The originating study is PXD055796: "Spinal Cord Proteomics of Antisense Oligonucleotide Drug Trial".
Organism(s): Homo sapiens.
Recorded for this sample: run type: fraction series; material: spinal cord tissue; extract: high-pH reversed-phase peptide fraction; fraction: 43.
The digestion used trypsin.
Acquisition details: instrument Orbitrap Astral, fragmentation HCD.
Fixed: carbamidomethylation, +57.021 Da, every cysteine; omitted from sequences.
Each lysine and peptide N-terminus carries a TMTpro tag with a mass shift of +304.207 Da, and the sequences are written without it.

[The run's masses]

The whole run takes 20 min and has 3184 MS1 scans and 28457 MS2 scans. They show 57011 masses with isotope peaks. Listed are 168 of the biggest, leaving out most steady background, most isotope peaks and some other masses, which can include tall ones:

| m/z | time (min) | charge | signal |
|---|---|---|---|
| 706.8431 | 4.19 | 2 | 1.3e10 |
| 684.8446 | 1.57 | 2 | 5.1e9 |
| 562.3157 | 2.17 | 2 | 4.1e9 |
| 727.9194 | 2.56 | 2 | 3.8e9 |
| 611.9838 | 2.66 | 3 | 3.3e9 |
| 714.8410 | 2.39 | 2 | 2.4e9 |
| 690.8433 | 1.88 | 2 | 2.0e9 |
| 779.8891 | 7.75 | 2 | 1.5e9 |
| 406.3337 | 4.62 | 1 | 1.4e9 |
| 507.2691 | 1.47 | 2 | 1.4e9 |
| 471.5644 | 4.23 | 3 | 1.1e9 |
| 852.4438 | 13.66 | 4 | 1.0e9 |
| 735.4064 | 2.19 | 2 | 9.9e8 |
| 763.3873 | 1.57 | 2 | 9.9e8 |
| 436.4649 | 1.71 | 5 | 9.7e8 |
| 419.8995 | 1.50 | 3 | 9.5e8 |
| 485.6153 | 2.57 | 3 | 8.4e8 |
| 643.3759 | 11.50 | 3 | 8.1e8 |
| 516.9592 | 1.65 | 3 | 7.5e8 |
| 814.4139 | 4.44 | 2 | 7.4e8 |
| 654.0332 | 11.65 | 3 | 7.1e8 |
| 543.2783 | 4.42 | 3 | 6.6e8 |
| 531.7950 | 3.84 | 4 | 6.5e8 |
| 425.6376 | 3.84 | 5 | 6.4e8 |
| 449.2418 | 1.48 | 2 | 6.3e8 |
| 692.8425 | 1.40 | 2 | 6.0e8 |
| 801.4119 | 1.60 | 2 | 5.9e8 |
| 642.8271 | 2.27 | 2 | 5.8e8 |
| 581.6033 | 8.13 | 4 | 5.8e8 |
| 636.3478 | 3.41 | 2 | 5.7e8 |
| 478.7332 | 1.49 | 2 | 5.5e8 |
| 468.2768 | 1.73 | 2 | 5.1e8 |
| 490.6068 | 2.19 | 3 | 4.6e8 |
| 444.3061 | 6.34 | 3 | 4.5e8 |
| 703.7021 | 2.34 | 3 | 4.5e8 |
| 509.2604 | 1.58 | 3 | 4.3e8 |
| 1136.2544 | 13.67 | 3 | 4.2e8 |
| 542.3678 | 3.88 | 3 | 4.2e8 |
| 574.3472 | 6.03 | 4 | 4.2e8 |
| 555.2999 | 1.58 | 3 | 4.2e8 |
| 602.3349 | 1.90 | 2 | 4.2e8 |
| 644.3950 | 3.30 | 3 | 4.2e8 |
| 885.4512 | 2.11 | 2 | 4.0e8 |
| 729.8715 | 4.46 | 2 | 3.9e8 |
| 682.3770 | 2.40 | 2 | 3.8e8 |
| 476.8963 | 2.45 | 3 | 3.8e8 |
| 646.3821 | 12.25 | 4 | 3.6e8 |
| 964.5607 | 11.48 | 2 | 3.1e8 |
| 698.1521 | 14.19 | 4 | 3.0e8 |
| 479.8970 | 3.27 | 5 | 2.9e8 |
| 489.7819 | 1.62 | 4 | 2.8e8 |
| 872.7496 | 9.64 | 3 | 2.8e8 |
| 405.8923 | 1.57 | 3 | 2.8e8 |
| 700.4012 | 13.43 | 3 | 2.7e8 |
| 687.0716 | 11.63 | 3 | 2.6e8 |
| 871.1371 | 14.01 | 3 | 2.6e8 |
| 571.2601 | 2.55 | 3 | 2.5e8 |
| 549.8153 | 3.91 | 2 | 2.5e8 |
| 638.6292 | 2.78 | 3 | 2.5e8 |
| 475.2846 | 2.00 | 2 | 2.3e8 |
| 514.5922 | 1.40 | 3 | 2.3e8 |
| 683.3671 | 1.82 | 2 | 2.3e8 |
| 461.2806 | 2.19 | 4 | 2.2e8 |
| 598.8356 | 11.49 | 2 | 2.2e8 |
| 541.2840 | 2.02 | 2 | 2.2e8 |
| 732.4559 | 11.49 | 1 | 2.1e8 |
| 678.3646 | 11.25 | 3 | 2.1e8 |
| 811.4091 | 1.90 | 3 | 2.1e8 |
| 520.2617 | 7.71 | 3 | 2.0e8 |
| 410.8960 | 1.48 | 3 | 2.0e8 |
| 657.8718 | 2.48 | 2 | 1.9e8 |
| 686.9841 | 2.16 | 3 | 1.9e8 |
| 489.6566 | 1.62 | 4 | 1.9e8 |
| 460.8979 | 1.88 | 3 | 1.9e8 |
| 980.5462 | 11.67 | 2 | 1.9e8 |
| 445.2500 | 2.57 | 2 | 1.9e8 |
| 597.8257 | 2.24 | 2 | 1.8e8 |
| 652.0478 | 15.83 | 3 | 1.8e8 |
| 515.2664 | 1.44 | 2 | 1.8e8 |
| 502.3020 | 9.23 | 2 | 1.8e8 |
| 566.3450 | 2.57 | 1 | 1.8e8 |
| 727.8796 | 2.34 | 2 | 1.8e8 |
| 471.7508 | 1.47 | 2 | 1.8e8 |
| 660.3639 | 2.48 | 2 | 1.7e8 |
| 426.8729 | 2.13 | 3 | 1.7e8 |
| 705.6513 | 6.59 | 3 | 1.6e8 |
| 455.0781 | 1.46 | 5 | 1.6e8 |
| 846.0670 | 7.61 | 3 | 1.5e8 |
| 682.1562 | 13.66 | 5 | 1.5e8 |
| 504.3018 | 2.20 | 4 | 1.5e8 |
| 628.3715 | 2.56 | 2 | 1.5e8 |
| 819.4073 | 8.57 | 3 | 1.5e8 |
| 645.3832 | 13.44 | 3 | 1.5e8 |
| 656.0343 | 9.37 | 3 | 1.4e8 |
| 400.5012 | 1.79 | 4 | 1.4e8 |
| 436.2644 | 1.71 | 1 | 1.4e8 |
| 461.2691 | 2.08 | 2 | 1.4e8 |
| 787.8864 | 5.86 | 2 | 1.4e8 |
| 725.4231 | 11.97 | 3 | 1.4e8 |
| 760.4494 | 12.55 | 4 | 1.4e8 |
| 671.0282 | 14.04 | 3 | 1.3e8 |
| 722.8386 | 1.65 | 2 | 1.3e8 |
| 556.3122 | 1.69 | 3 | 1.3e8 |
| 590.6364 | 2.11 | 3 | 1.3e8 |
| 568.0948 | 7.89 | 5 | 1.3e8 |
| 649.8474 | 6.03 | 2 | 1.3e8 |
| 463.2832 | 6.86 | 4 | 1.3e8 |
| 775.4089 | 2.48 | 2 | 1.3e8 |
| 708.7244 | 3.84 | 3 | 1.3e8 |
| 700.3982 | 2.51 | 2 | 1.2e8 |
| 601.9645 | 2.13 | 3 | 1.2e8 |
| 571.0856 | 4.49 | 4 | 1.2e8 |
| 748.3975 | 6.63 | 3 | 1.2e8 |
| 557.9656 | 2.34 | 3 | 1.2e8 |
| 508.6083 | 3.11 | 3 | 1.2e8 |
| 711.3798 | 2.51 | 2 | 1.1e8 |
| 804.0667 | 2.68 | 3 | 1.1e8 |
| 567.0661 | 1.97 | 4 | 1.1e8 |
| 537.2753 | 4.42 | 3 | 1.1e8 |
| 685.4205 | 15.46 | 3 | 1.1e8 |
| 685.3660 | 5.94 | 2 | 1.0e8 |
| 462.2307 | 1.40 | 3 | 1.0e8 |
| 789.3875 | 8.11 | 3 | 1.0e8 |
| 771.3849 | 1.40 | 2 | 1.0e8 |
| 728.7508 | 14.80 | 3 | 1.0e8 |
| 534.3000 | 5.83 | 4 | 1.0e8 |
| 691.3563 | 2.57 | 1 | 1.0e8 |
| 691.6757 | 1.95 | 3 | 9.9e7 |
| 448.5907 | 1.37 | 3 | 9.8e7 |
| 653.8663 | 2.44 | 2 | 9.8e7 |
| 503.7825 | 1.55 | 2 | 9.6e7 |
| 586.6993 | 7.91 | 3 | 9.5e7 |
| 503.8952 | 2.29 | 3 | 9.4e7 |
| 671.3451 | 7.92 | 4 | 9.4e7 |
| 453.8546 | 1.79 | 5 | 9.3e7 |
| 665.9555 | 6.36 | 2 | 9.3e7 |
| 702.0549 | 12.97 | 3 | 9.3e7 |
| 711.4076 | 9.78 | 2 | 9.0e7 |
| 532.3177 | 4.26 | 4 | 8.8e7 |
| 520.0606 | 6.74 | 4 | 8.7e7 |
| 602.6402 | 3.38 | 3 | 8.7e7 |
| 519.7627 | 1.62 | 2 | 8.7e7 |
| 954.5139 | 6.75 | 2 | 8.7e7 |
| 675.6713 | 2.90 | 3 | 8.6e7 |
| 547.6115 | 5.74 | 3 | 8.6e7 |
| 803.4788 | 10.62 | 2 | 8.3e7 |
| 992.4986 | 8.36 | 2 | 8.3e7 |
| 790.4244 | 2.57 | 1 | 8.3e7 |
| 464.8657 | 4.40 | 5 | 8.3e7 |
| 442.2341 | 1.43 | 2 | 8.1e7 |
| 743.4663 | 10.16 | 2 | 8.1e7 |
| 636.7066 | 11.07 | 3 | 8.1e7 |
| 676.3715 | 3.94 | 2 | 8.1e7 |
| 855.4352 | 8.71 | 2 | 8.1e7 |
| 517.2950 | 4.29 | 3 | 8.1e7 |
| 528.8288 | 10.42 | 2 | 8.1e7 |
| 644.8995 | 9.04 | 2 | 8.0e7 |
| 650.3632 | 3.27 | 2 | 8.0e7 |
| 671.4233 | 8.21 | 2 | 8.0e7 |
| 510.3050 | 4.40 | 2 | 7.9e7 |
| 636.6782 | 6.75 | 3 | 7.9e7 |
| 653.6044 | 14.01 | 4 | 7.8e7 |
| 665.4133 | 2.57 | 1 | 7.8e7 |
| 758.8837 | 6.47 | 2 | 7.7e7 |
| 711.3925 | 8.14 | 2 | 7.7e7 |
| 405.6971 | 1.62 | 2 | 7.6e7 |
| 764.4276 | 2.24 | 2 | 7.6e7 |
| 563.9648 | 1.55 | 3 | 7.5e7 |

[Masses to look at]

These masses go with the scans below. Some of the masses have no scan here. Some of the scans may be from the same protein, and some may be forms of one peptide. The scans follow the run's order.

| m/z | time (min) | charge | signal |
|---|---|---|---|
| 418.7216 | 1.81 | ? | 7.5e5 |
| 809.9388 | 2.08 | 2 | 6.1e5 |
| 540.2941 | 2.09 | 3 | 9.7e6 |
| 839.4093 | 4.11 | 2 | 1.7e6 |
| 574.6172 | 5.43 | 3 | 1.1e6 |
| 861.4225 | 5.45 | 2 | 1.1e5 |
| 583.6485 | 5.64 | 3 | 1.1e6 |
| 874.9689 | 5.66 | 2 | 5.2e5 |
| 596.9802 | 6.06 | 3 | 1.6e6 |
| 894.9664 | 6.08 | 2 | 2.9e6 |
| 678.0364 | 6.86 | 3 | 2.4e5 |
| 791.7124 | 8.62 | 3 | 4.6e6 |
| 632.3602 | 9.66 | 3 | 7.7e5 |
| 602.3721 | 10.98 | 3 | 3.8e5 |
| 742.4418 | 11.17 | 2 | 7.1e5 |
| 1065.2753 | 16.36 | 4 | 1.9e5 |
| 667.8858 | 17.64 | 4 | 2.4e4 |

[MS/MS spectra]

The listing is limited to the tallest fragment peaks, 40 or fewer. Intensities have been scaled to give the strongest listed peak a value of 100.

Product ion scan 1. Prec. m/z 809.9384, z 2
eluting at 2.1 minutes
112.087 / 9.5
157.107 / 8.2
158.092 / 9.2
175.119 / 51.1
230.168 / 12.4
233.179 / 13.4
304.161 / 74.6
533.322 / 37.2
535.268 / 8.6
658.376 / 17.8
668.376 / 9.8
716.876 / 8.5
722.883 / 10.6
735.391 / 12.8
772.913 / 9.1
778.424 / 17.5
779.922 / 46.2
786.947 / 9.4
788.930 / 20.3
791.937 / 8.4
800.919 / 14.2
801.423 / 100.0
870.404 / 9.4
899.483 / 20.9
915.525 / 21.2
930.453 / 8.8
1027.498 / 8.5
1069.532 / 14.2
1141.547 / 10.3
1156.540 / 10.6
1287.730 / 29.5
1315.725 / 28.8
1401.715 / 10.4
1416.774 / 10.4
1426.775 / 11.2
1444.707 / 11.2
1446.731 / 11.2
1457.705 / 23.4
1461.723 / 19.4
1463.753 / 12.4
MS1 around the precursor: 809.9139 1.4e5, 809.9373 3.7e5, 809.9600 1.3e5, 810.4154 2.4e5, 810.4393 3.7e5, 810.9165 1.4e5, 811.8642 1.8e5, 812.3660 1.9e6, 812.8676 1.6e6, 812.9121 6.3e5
Identified fragments:
112.087: R-NH3 immonium
157.107: y1-H2O+
158.092: y1-NH3+
175.119: y1+
304.161: y2+
533.322: b2+
535.268: y9-NH3++
722.883: b10++
801.423: p-NH3++
915.525: b5+
930.453: y8+
1069.532: y9-NH3+
1315.725: b9+
Possible identities: {"IDRPEAISEER": "99%"}
Protein: Small COPII coat GTPase SAR1B (SAR1B, Q9Y6B6)

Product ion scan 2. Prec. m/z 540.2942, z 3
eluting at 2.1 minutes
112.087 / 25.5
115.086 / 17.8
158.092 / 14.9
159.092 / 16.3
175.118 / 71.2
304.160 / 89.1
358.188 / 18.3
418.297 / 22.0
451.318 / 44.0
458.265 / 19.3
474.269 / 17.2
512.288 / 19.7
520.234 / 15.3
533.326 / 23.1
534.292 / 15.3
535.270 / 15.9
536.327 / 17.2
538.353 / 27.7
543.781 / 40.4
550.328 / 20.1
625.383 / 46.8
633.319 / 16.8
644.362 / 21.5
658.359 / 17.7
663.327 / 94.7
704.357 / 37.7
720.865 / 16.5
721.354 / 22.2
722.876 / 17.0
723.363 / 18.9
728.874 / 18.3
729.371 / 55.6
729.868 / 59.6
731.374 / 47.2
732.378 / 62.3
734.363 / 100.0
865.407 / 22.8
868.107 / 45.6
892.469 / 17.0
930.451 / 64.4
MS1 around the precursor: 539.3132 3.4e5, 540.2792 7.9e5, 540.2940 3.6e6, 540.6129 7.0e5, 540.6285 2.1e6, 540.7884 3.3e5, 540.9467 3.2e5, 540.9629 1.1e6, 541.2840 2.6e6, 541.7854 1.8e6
The same neutral mass as scan 1, at another charge and at about the same time. Shared peaks include scan 1's b2+, b10++, y1+, y2+ and y8+.
Identified fragments:
112.087: R-NH3 immonium
158.092: y1-NH3+
175.118: y1+
304.160: y2+
418.297: b1+
458.265: b5++
520.234: y4+
533.326: b2+
534.292: p-H2O+++
535.270: y9-NH3++
543.781: y9++
550.328: b7++
633.319: y5+
658.359: b9++
704.357: y6+
722.876: b10++
930.451: y8+
Possible identities: {"IDRPEAISEER": "99%"}
Protein: Small COPII coat GTPase SAR1B (SAR1B, Q9Y6B6)

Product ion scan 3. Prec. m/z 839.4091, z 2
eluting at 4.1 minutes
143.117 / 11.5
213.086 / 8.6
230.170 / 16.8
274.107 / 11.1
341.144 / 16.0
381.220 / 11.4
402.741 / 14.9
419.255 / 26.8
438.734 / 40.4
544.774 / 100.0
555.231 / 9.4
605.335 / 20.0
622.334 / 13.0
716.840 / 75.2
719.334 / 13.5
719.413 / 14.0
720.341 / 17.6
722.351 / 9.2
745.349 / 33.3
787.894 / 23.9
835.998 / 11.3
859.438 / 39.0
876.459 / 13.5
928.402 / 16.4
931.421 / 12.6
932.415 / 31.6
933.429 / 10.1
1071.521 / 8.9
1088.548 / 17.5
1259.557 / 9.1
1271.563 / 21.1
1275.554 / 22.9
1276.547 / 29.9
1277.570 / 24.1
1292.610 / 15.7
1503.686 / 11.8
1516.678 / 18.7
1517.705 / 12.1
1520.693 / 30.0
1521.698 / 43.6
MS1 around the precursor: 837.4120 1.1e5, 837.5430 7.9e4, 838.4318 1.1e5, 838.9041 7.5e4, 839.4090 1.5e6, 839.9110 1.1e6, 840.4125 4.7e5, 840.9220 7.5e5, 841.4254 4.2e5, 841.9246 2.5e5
Identified fragments:
341.144: internal PDQ
419.255: b1+
544.774: b6++
605.335: b2+
716.840: b9++
745.349: b10++
859.438: b4-NH3+
876.459: b4+
1071.521: b6-NH3+
1088.548: b6+
1259.557: y11+
Possible identities: {"NWRDPDQTDGLG": "99%"}
Protein: Gelsolin (GSN, P06396)

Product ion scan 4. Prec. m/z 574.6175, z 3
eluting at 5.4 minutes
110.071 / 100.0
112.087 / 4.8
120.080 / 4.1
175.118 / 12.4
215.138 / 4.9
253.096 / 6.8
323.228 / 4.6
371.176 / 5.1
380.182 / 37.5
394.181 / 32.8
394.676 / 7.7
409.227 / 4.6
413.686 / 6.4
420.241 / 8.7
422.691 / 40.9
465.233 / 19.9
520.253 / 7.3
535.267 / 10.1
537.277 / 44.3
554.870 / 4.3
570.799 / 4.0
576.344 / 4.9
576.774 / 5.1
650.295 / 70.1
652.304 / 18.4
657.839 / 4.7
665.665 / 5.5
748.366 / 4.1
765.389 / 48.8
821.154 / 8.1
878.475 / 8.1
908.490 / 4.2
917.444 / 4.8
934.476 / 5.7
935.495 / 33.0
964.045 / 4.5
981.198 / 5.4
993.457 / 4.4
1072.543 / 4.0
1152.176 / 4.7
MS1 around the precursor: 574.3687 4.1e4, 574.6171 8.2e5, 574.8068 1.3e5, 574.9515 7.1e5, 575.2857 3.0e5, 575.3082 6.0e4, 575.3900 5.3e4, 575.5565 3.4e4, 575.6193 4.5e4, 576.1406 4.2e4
Identified fragments:
110.071: H immonium
112.087: R-NH3 immonium
120.080: F immonium
175.118: y1+
394.181: b4++
413.686: b5-H2O++
420.241: b1+
422.691: b5++
520.253: y4-NH3+
535.267: b2+
537.277: y4+
650.295: b3+
652.304: y5+
748.366: y6-NH3+
765.389: y6+
878.475: y7+
935.495: y8+
1072.543: y9+
Possible identities: {"DDDHGILDQFSR": "99%"}
Protein: PALM2-AKAP2 fusion protein (PALM2AKAP2, Q9Y2D5)

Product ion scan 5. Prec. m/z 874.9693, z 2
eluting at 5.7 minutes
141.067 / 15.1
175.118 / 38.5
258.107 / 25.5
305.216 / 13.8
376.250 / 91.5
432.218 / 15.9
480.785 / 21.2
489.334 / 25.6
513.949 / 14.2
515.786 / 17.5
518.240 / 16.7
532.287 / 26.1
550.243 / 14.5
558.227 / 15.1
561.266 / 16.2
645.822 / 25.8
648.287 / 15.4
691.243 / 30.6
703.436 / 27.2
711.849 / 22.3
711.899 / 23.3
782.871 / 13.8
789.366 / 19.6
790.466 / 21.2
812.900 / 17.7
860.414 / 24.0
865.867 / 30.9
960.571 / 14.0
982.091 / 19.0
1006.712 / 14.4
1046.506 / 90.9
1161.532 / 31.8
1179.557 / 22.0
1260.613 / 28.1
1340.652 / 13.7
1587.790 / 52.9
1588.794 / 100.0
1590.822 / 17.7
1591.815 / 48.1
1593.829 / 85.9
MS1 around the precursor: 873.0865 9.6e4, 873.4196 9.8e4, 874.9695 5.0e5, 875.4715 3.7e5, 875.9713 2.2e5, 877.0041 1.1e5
Identified fragments:
175.118: y1+
305.216: whole tag
376.250: b1+
432.218: y3+
489.334: b2+
561.266: y4+
703.436: b4+
789.366: y6+
790.466: b5+
860.414: y7+
960.571: b7+
1046.506: y9+
1161.532: y10+
1260.613: y11+
Possible identities: {"AIVDSVAVEEQER": "99%"}
Protein: Protein EFR3 homolog B (EFR3B, Q9Y2G0)

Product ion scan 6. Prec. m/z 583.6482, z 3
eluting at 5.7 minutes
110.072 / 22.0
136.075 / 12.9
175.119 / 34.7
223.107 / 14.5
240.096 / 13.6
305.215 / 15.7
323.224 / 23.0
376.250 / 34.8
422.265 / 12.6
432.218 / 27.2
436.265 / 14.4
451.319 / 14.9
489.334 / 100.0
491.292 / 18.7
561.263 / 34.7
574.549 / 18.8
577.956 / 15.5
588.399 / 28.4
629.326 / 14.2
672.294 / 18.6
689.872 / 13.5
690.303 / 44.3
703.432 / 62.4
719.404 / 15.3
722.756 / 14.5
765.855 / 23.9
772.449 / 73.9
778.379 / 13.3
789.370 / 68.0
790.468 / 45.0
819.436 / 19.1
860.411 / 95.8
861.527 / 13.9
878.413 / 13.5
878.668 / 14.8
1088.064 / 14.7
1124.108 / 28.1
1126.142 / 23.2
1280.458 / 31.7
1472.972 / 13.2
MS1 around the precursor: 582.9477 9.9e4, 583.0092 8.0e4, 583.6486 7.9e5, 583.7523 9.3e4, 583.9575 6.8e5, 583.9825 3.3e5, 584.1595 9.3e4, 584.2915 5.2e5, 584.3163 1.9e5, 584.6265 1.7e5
The same neutral mass as scan 5, at another charge and at about the same time. The peaks in common include scan 5's b2+, b4+, b5+, y1+, y3+, y4+, y6+ and y7+.
Identified fragments:
175.119: y1+
305.215: whole tag
376.250: b1+
432.218: y3+
489.334: b2+
561.263: y4+
588.399: b3+
672.294: y5-H2O+
690.303: y5+
703.432: b4+
772.449: b5-H2O+
789.370: y6+
790.468: b5+
860.411: y7+
Possible identities: {"AIVDSVAVEEQER": "99%"}
Protein: Protein EFR3 homolog B (EFR3B, Q9Y2G0)

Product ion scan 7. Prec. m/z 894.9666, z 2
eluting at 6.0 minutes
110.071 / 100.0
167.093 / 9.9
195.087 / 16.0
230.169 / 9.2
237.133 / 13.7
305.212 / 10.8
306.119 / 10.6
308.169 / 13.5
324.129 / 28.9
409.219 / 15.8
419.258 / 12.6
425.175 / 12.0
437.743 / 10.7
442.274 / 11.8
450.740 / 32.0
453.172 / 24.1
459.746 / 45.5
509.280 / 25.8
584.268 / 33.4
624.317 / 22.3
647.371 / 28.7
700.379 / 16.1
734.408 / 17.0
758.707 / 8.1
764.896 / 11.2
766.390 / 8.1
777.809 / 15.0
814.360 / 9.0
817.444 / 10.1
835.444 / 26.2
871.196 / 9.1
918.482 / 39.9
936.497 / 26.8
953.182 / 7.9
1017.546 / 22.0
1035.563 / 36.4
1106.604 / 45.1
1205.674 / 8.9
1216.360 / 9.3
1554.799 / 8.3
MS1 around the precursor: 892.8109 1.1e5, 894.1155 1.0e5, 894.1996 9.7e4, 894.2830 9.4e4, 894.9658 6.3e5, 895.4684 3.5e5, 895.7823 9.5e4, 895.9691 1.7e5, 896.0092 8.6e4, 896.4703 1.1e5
Identified fragments:
110.071: H immonium
167.093: internal HG-CO
195.087: internal HG
237.133: internal VH
305.212: whole tag
306.119: internal HGE-H2O
308.169: internal AVH
324.129: internal HGE
419.258: b1+
453.172: internal HGEE
584.268: y5+
647.371: b3+
700.379: b11++
734.408: b4+
764.896: b12++
817.444: b5-H2O+
835.444: b5+
918.482: b6-H2O+
936.497: b6+
1017.546: b7-H2O+
1035.563: b7+
1106.604: b8+
1205.674: b9+
Possible identities: {"NLDSTTVAVHGEEI": "99%"}
Protein: Cysteine and glycine-rich protein 1 (CSRP1, P21291)

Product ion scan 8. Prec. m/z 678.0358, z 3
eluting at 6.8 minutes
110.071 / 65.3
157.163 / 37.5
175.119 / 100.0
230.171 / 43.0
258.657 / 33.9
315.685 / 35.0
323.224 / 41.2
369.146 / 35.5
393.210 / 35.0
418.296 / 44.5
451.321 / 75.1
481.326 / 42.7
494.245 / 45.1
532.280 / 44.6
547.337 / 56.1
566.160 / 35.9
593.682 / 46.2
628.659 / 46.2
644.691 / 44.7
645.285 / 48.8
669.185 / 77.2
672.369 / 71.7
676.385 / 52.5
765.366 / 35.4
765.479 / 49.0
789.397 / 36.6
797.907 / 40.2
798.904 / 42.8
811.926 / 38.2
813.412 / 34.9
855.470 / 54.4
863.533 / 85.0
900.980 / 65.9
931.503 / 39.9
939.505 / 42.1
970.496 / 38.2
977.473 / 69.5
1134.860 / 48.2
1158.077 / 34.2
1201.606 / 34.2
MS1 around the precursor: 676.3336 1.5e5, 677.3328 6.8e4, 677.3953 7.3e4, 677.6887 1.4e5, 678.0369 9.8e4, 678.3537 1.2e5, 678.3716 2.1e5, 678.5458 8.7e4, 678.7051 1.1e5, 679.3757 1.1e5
Identified fragments:
175.119: y1+
315.685: y5++
418.296: b1+
547.337: b2+
672.369: p-NH3+++
676.385: b3+
798.904: y13-H2O++
855.470: y7-NH3+
970.496: y8-NH3+
Possible identities: {"LEEQQLDIEGELRR": "90%"}
Protein: MICAL-like protein 2 (MICALL2, Q8IY33)

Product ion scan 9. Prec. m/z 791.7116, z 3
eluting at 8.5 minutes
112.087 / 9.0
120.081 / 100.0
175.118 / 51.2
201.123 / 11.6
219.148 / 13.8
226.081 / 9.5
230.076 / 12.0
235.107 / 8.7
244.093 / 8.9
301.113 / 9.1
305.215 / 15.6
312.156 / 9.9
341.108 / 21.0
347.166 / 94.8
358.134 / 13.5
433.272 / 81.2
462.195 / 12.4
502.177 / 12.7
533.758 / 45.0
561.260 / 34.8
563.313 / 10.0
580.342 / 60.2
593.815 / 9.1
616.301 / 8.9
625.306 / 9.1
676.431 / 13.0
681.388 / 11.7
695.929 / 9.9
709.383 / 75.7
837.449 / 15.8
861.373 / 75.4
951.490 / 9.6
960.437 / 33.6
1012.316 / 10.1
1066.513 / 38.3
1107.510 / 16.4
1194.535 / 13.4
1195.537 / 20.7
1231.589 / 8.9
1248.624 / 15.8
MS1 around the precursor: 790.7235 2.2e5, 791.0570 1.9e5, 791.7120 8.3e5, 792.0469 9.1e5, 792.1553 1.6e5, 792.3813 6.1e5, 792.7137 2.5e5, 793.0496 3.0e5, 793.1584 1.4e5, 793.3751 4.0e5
Identified fragments:
112.087: R-NH3 immonium
120.081: F immonium
175.118: y1+
201.123: internal LS
230.076: internal ND
235.107: internal SF
244.093: internal QD
301.113: internal GQD
305.215: whole tag
347.166: y3+
358.134: internal QND
433.272: b1+
462.195: y4+
561.260: y5+
563.313: b2-NH3+
580.342: b2+
681.388: a3+
709.383: b3+
837.449: b4+
861.373: y8+
951.490: b5+
960.437: y9+
1066.513: b6+
1107.510: y10+
1194.535: y11+
1248.624: b8-H2O+
Possible identities: {"QFEQNDLSFVGQDVDGDR": "99%"}
Protein: CTP synthase 2 (CTPS2, Q9NRF8)

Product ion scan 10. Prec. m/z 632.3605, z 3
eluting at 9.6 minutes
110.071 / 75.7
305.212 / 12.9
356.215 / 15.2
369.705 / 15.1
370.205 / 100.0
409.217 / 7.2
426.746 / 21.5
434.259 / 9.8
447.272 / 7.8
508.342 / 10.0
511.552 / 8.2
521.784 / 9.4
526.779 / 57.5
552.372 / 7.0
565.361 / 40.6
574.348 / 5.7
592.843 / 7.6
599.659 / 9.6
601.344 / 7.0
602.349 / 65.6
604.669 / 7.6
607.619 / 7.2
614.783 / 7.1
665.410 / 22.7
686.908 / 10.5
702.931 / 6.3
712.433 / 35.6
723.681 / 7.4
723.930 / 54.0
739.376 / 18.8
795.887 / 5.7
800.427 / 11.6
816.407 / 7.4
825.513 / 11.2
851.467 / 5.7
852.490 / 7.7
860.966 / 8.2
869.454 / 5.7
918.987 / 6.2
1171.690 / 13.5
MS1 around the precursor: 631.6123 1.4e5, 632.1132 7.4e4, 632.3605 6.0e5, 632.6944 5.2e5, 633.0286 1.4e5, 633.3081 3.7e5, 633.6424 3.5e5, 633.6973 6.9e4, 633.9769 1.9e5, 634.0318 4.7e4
Identified fragments:
110.071: H immonium
305.212: whole tag
370.205: b4++
426.746: b5++
434.259: b1+
508.342: y2+
526.779: b7-H2O++
565.361: y3+
574.348: a3+
602.349: b3+
712.433: y4+
825.513: y5+
852.490: b5+
Possible identities: {"EPAHLMSLFGGK": "99%"}
Protein: Gelsolin (GSN, P06396)

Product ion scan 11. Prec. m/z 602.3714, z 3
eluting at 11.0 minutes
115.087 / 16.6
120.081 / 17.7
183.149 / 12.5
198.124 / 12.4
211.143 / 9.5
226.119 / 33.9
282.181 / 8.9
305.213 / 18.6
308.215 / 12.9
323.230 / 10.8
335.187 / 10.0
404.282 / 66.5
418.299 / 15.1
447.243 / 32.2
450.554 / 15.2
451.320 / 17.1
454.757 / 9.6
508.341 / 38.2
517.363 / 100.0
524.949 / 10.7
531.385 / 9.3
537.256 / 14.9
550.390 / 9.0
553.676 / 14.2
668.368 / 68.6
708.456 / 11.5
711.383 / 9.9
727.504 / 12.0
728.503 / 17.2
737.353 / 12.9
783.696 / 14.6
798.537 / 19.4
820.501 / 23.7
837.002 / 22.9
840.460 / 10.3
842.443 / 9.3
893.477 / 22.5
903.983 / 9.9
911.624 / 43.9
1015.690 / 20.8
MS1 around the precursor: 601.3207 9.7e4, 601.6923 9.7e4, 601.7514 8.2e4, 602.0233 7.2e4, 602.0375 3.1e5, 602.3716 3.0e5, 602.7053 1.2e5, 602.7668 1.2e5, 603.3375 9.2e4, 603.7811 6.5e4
Identified fragments:
183.149: internal IP-CO
198.124: internal PQ-CO
211.143: internal IP
226.119: internal PQ
282.181: internal PLA
305.213: whole tag
404.282: b1+
447.243: y5++
451.320: y1+
508.341: y2+
517.363: b2+
668.368: y3+
727.504: b4+
728.503: b4+ 13C
798.537: b5+
893.477: y5+
911.624: b6+
Possible identities: {"VIPLAIPQCGK isolated at M+1": "99%"}
Protein: Alcohol dehydrogenase 1A (ADH1A, P07327)

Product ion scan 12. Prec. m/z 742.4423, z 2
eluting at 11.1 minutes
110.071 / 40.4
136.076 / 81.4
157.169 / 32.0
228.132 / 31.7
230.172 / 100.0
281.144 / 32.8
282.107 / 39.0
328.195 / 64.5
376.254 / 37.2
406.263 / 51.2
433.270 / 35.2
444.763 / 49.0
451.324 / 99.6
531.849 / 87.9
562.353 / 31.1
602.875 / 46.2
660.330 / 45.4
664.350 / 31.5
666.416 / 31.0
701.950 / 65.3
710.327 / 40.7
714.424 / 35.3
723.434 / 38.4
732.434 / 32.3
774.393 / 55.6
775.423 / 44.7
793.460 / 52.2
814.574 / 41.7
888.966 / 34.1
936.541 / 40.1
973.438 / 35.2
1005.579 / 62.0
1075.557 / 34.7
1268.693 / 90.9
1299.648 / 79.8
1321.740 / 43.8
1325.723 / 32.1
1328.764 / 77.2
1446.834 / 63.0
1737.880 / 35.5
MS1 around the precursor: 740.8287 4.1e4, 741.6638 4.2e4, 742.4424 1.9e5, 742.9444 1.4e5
Identified fragments:
136.076: Y immonium
406.263: b1+
451.324: y1+
666.416: b3+
723.434: b4+
Possible identities: {"TFLGYFK": "45%"}
Protein: Gelsolin (GSN, P06396), if the peptide is right

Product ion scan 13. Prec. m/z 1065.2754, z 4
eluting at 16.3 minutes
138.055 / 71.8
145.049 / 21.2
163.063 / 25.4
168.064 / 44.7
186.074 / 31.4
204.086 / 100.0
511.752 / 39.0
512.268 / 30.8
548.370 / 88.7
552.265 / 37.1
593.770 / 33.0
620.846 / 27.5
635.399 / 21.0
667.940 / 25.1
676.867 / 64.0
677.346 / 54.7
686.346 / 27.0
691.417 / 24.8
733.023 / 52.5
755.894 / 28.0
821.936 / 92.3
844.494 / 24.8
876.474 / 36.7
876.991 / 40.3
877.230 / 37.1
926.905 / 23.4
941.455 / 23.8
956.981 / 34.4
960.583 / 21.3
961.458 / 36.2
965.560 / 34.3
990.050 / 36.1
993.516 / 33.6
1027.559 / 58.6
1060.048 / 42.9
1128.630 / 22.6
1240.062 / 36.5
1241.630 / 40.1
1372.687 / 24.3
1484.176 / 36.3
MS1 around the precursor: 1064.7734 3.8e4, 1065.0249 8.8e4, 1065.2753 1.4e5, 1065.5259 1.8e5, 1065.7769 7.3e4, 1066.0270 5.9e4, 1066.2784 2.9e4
Identified fragments: none made
Possible identities: none found

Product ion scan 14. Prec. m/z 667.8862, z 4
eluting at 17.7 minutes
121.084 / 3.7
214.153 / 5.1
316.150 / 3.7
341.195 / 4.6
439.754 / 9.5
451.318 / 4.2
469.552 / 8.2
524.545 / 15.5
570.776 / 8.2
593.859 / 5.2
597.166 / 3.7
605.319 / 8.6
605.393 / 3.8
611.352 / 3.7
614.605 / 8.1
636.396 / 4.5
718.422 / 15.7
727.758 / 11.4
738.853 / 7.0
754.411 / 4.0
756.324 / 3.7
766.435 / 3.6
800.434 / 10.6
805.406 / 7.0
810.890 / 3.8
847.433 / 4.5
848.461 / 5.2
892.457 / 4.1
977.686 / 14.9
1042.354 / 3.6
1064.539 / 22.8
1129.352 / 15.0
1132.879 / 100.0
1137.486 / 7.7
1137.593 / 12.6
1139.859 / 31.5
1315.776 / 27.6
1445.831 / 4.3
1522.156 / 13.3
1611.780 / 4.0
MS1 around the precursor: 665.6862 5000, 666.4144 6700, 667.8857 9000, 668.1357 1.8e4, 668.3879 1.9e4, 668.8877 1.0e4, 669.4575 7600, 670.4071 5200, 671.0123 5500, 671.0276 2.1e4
Identified fragments:
439.754: y5++
451.318: y1+
611.352: y2+
848.461: b5+
1315.776: b9+
Possible identities: {"DVTEVLILQLFSQIGPCK": "55%"}
Protein: Nucleolysin TIAR (TIAL1, Q01085), if the peptide is right

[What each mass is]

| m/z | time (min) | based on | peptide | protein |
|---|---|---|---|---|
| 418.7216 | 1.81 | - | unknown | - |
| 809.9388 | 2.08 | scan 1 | IDRPEAISEER | SAR1B |
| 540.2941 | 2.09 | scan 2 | IDRPEAISEER | SAR1B |
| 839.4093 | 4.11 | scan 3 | NWRDPDQTDGLG | GSN |
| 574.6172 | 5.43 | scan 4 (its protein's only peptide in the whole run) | DDDHGILDQFSR | PALM2AKAP2 (rests on one peptide) |
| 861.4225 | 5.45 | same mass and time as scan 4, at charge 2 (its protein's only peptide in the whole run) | DDDHGILDQFSR | PALM2AKAP2 (rests on one peptide) |
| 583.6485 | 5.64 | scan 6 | AIVDSVAVEEQER | EFR3B |
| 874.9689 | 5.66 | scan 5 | AIVDSVAVEEQER | EFR3B |
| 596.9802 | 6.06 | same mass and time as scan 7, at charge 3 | NLDSTTVAVHGEEI | CSRP1 |
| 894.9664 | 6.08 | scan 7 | NLDSTTVAVHGEEI | CSRP1 |
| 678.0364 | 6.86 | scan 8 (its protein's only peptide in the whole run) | LEEQQLDIEGELRR | MICALL2 (rests on one peptide) |
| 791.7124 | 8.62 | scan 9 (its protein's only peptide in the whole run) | QFEQNDLSFVGQDVDGDR | CTPS2 (rests on one peptide) |
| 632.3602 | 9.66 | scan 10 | EPAHLMSLFGGK | GSN |
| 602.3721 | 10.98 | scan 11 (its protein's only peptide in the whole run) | VIPLAIPQCGK isolated at M+1 | ADH1A (rests on one peptide) |
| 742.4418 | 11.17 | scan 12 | TFLGYFK (only a guess) | GSN, if the peptide is right |
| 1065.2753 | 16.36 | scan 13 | unknown | - |
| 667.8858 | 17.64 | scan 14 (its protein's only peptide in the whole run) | DVTEVLILQLFSQIGPCK (uncertain) | TIAL1, if the peptide is right (rests on one peptide) |

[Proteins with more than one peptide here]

- Scans 3 and 10: 2 peptides of Gelsolin (GSN, P06396). These scans cover residues 395-406 and 531-542 of its 782 residues. Scan 12 may belong here too.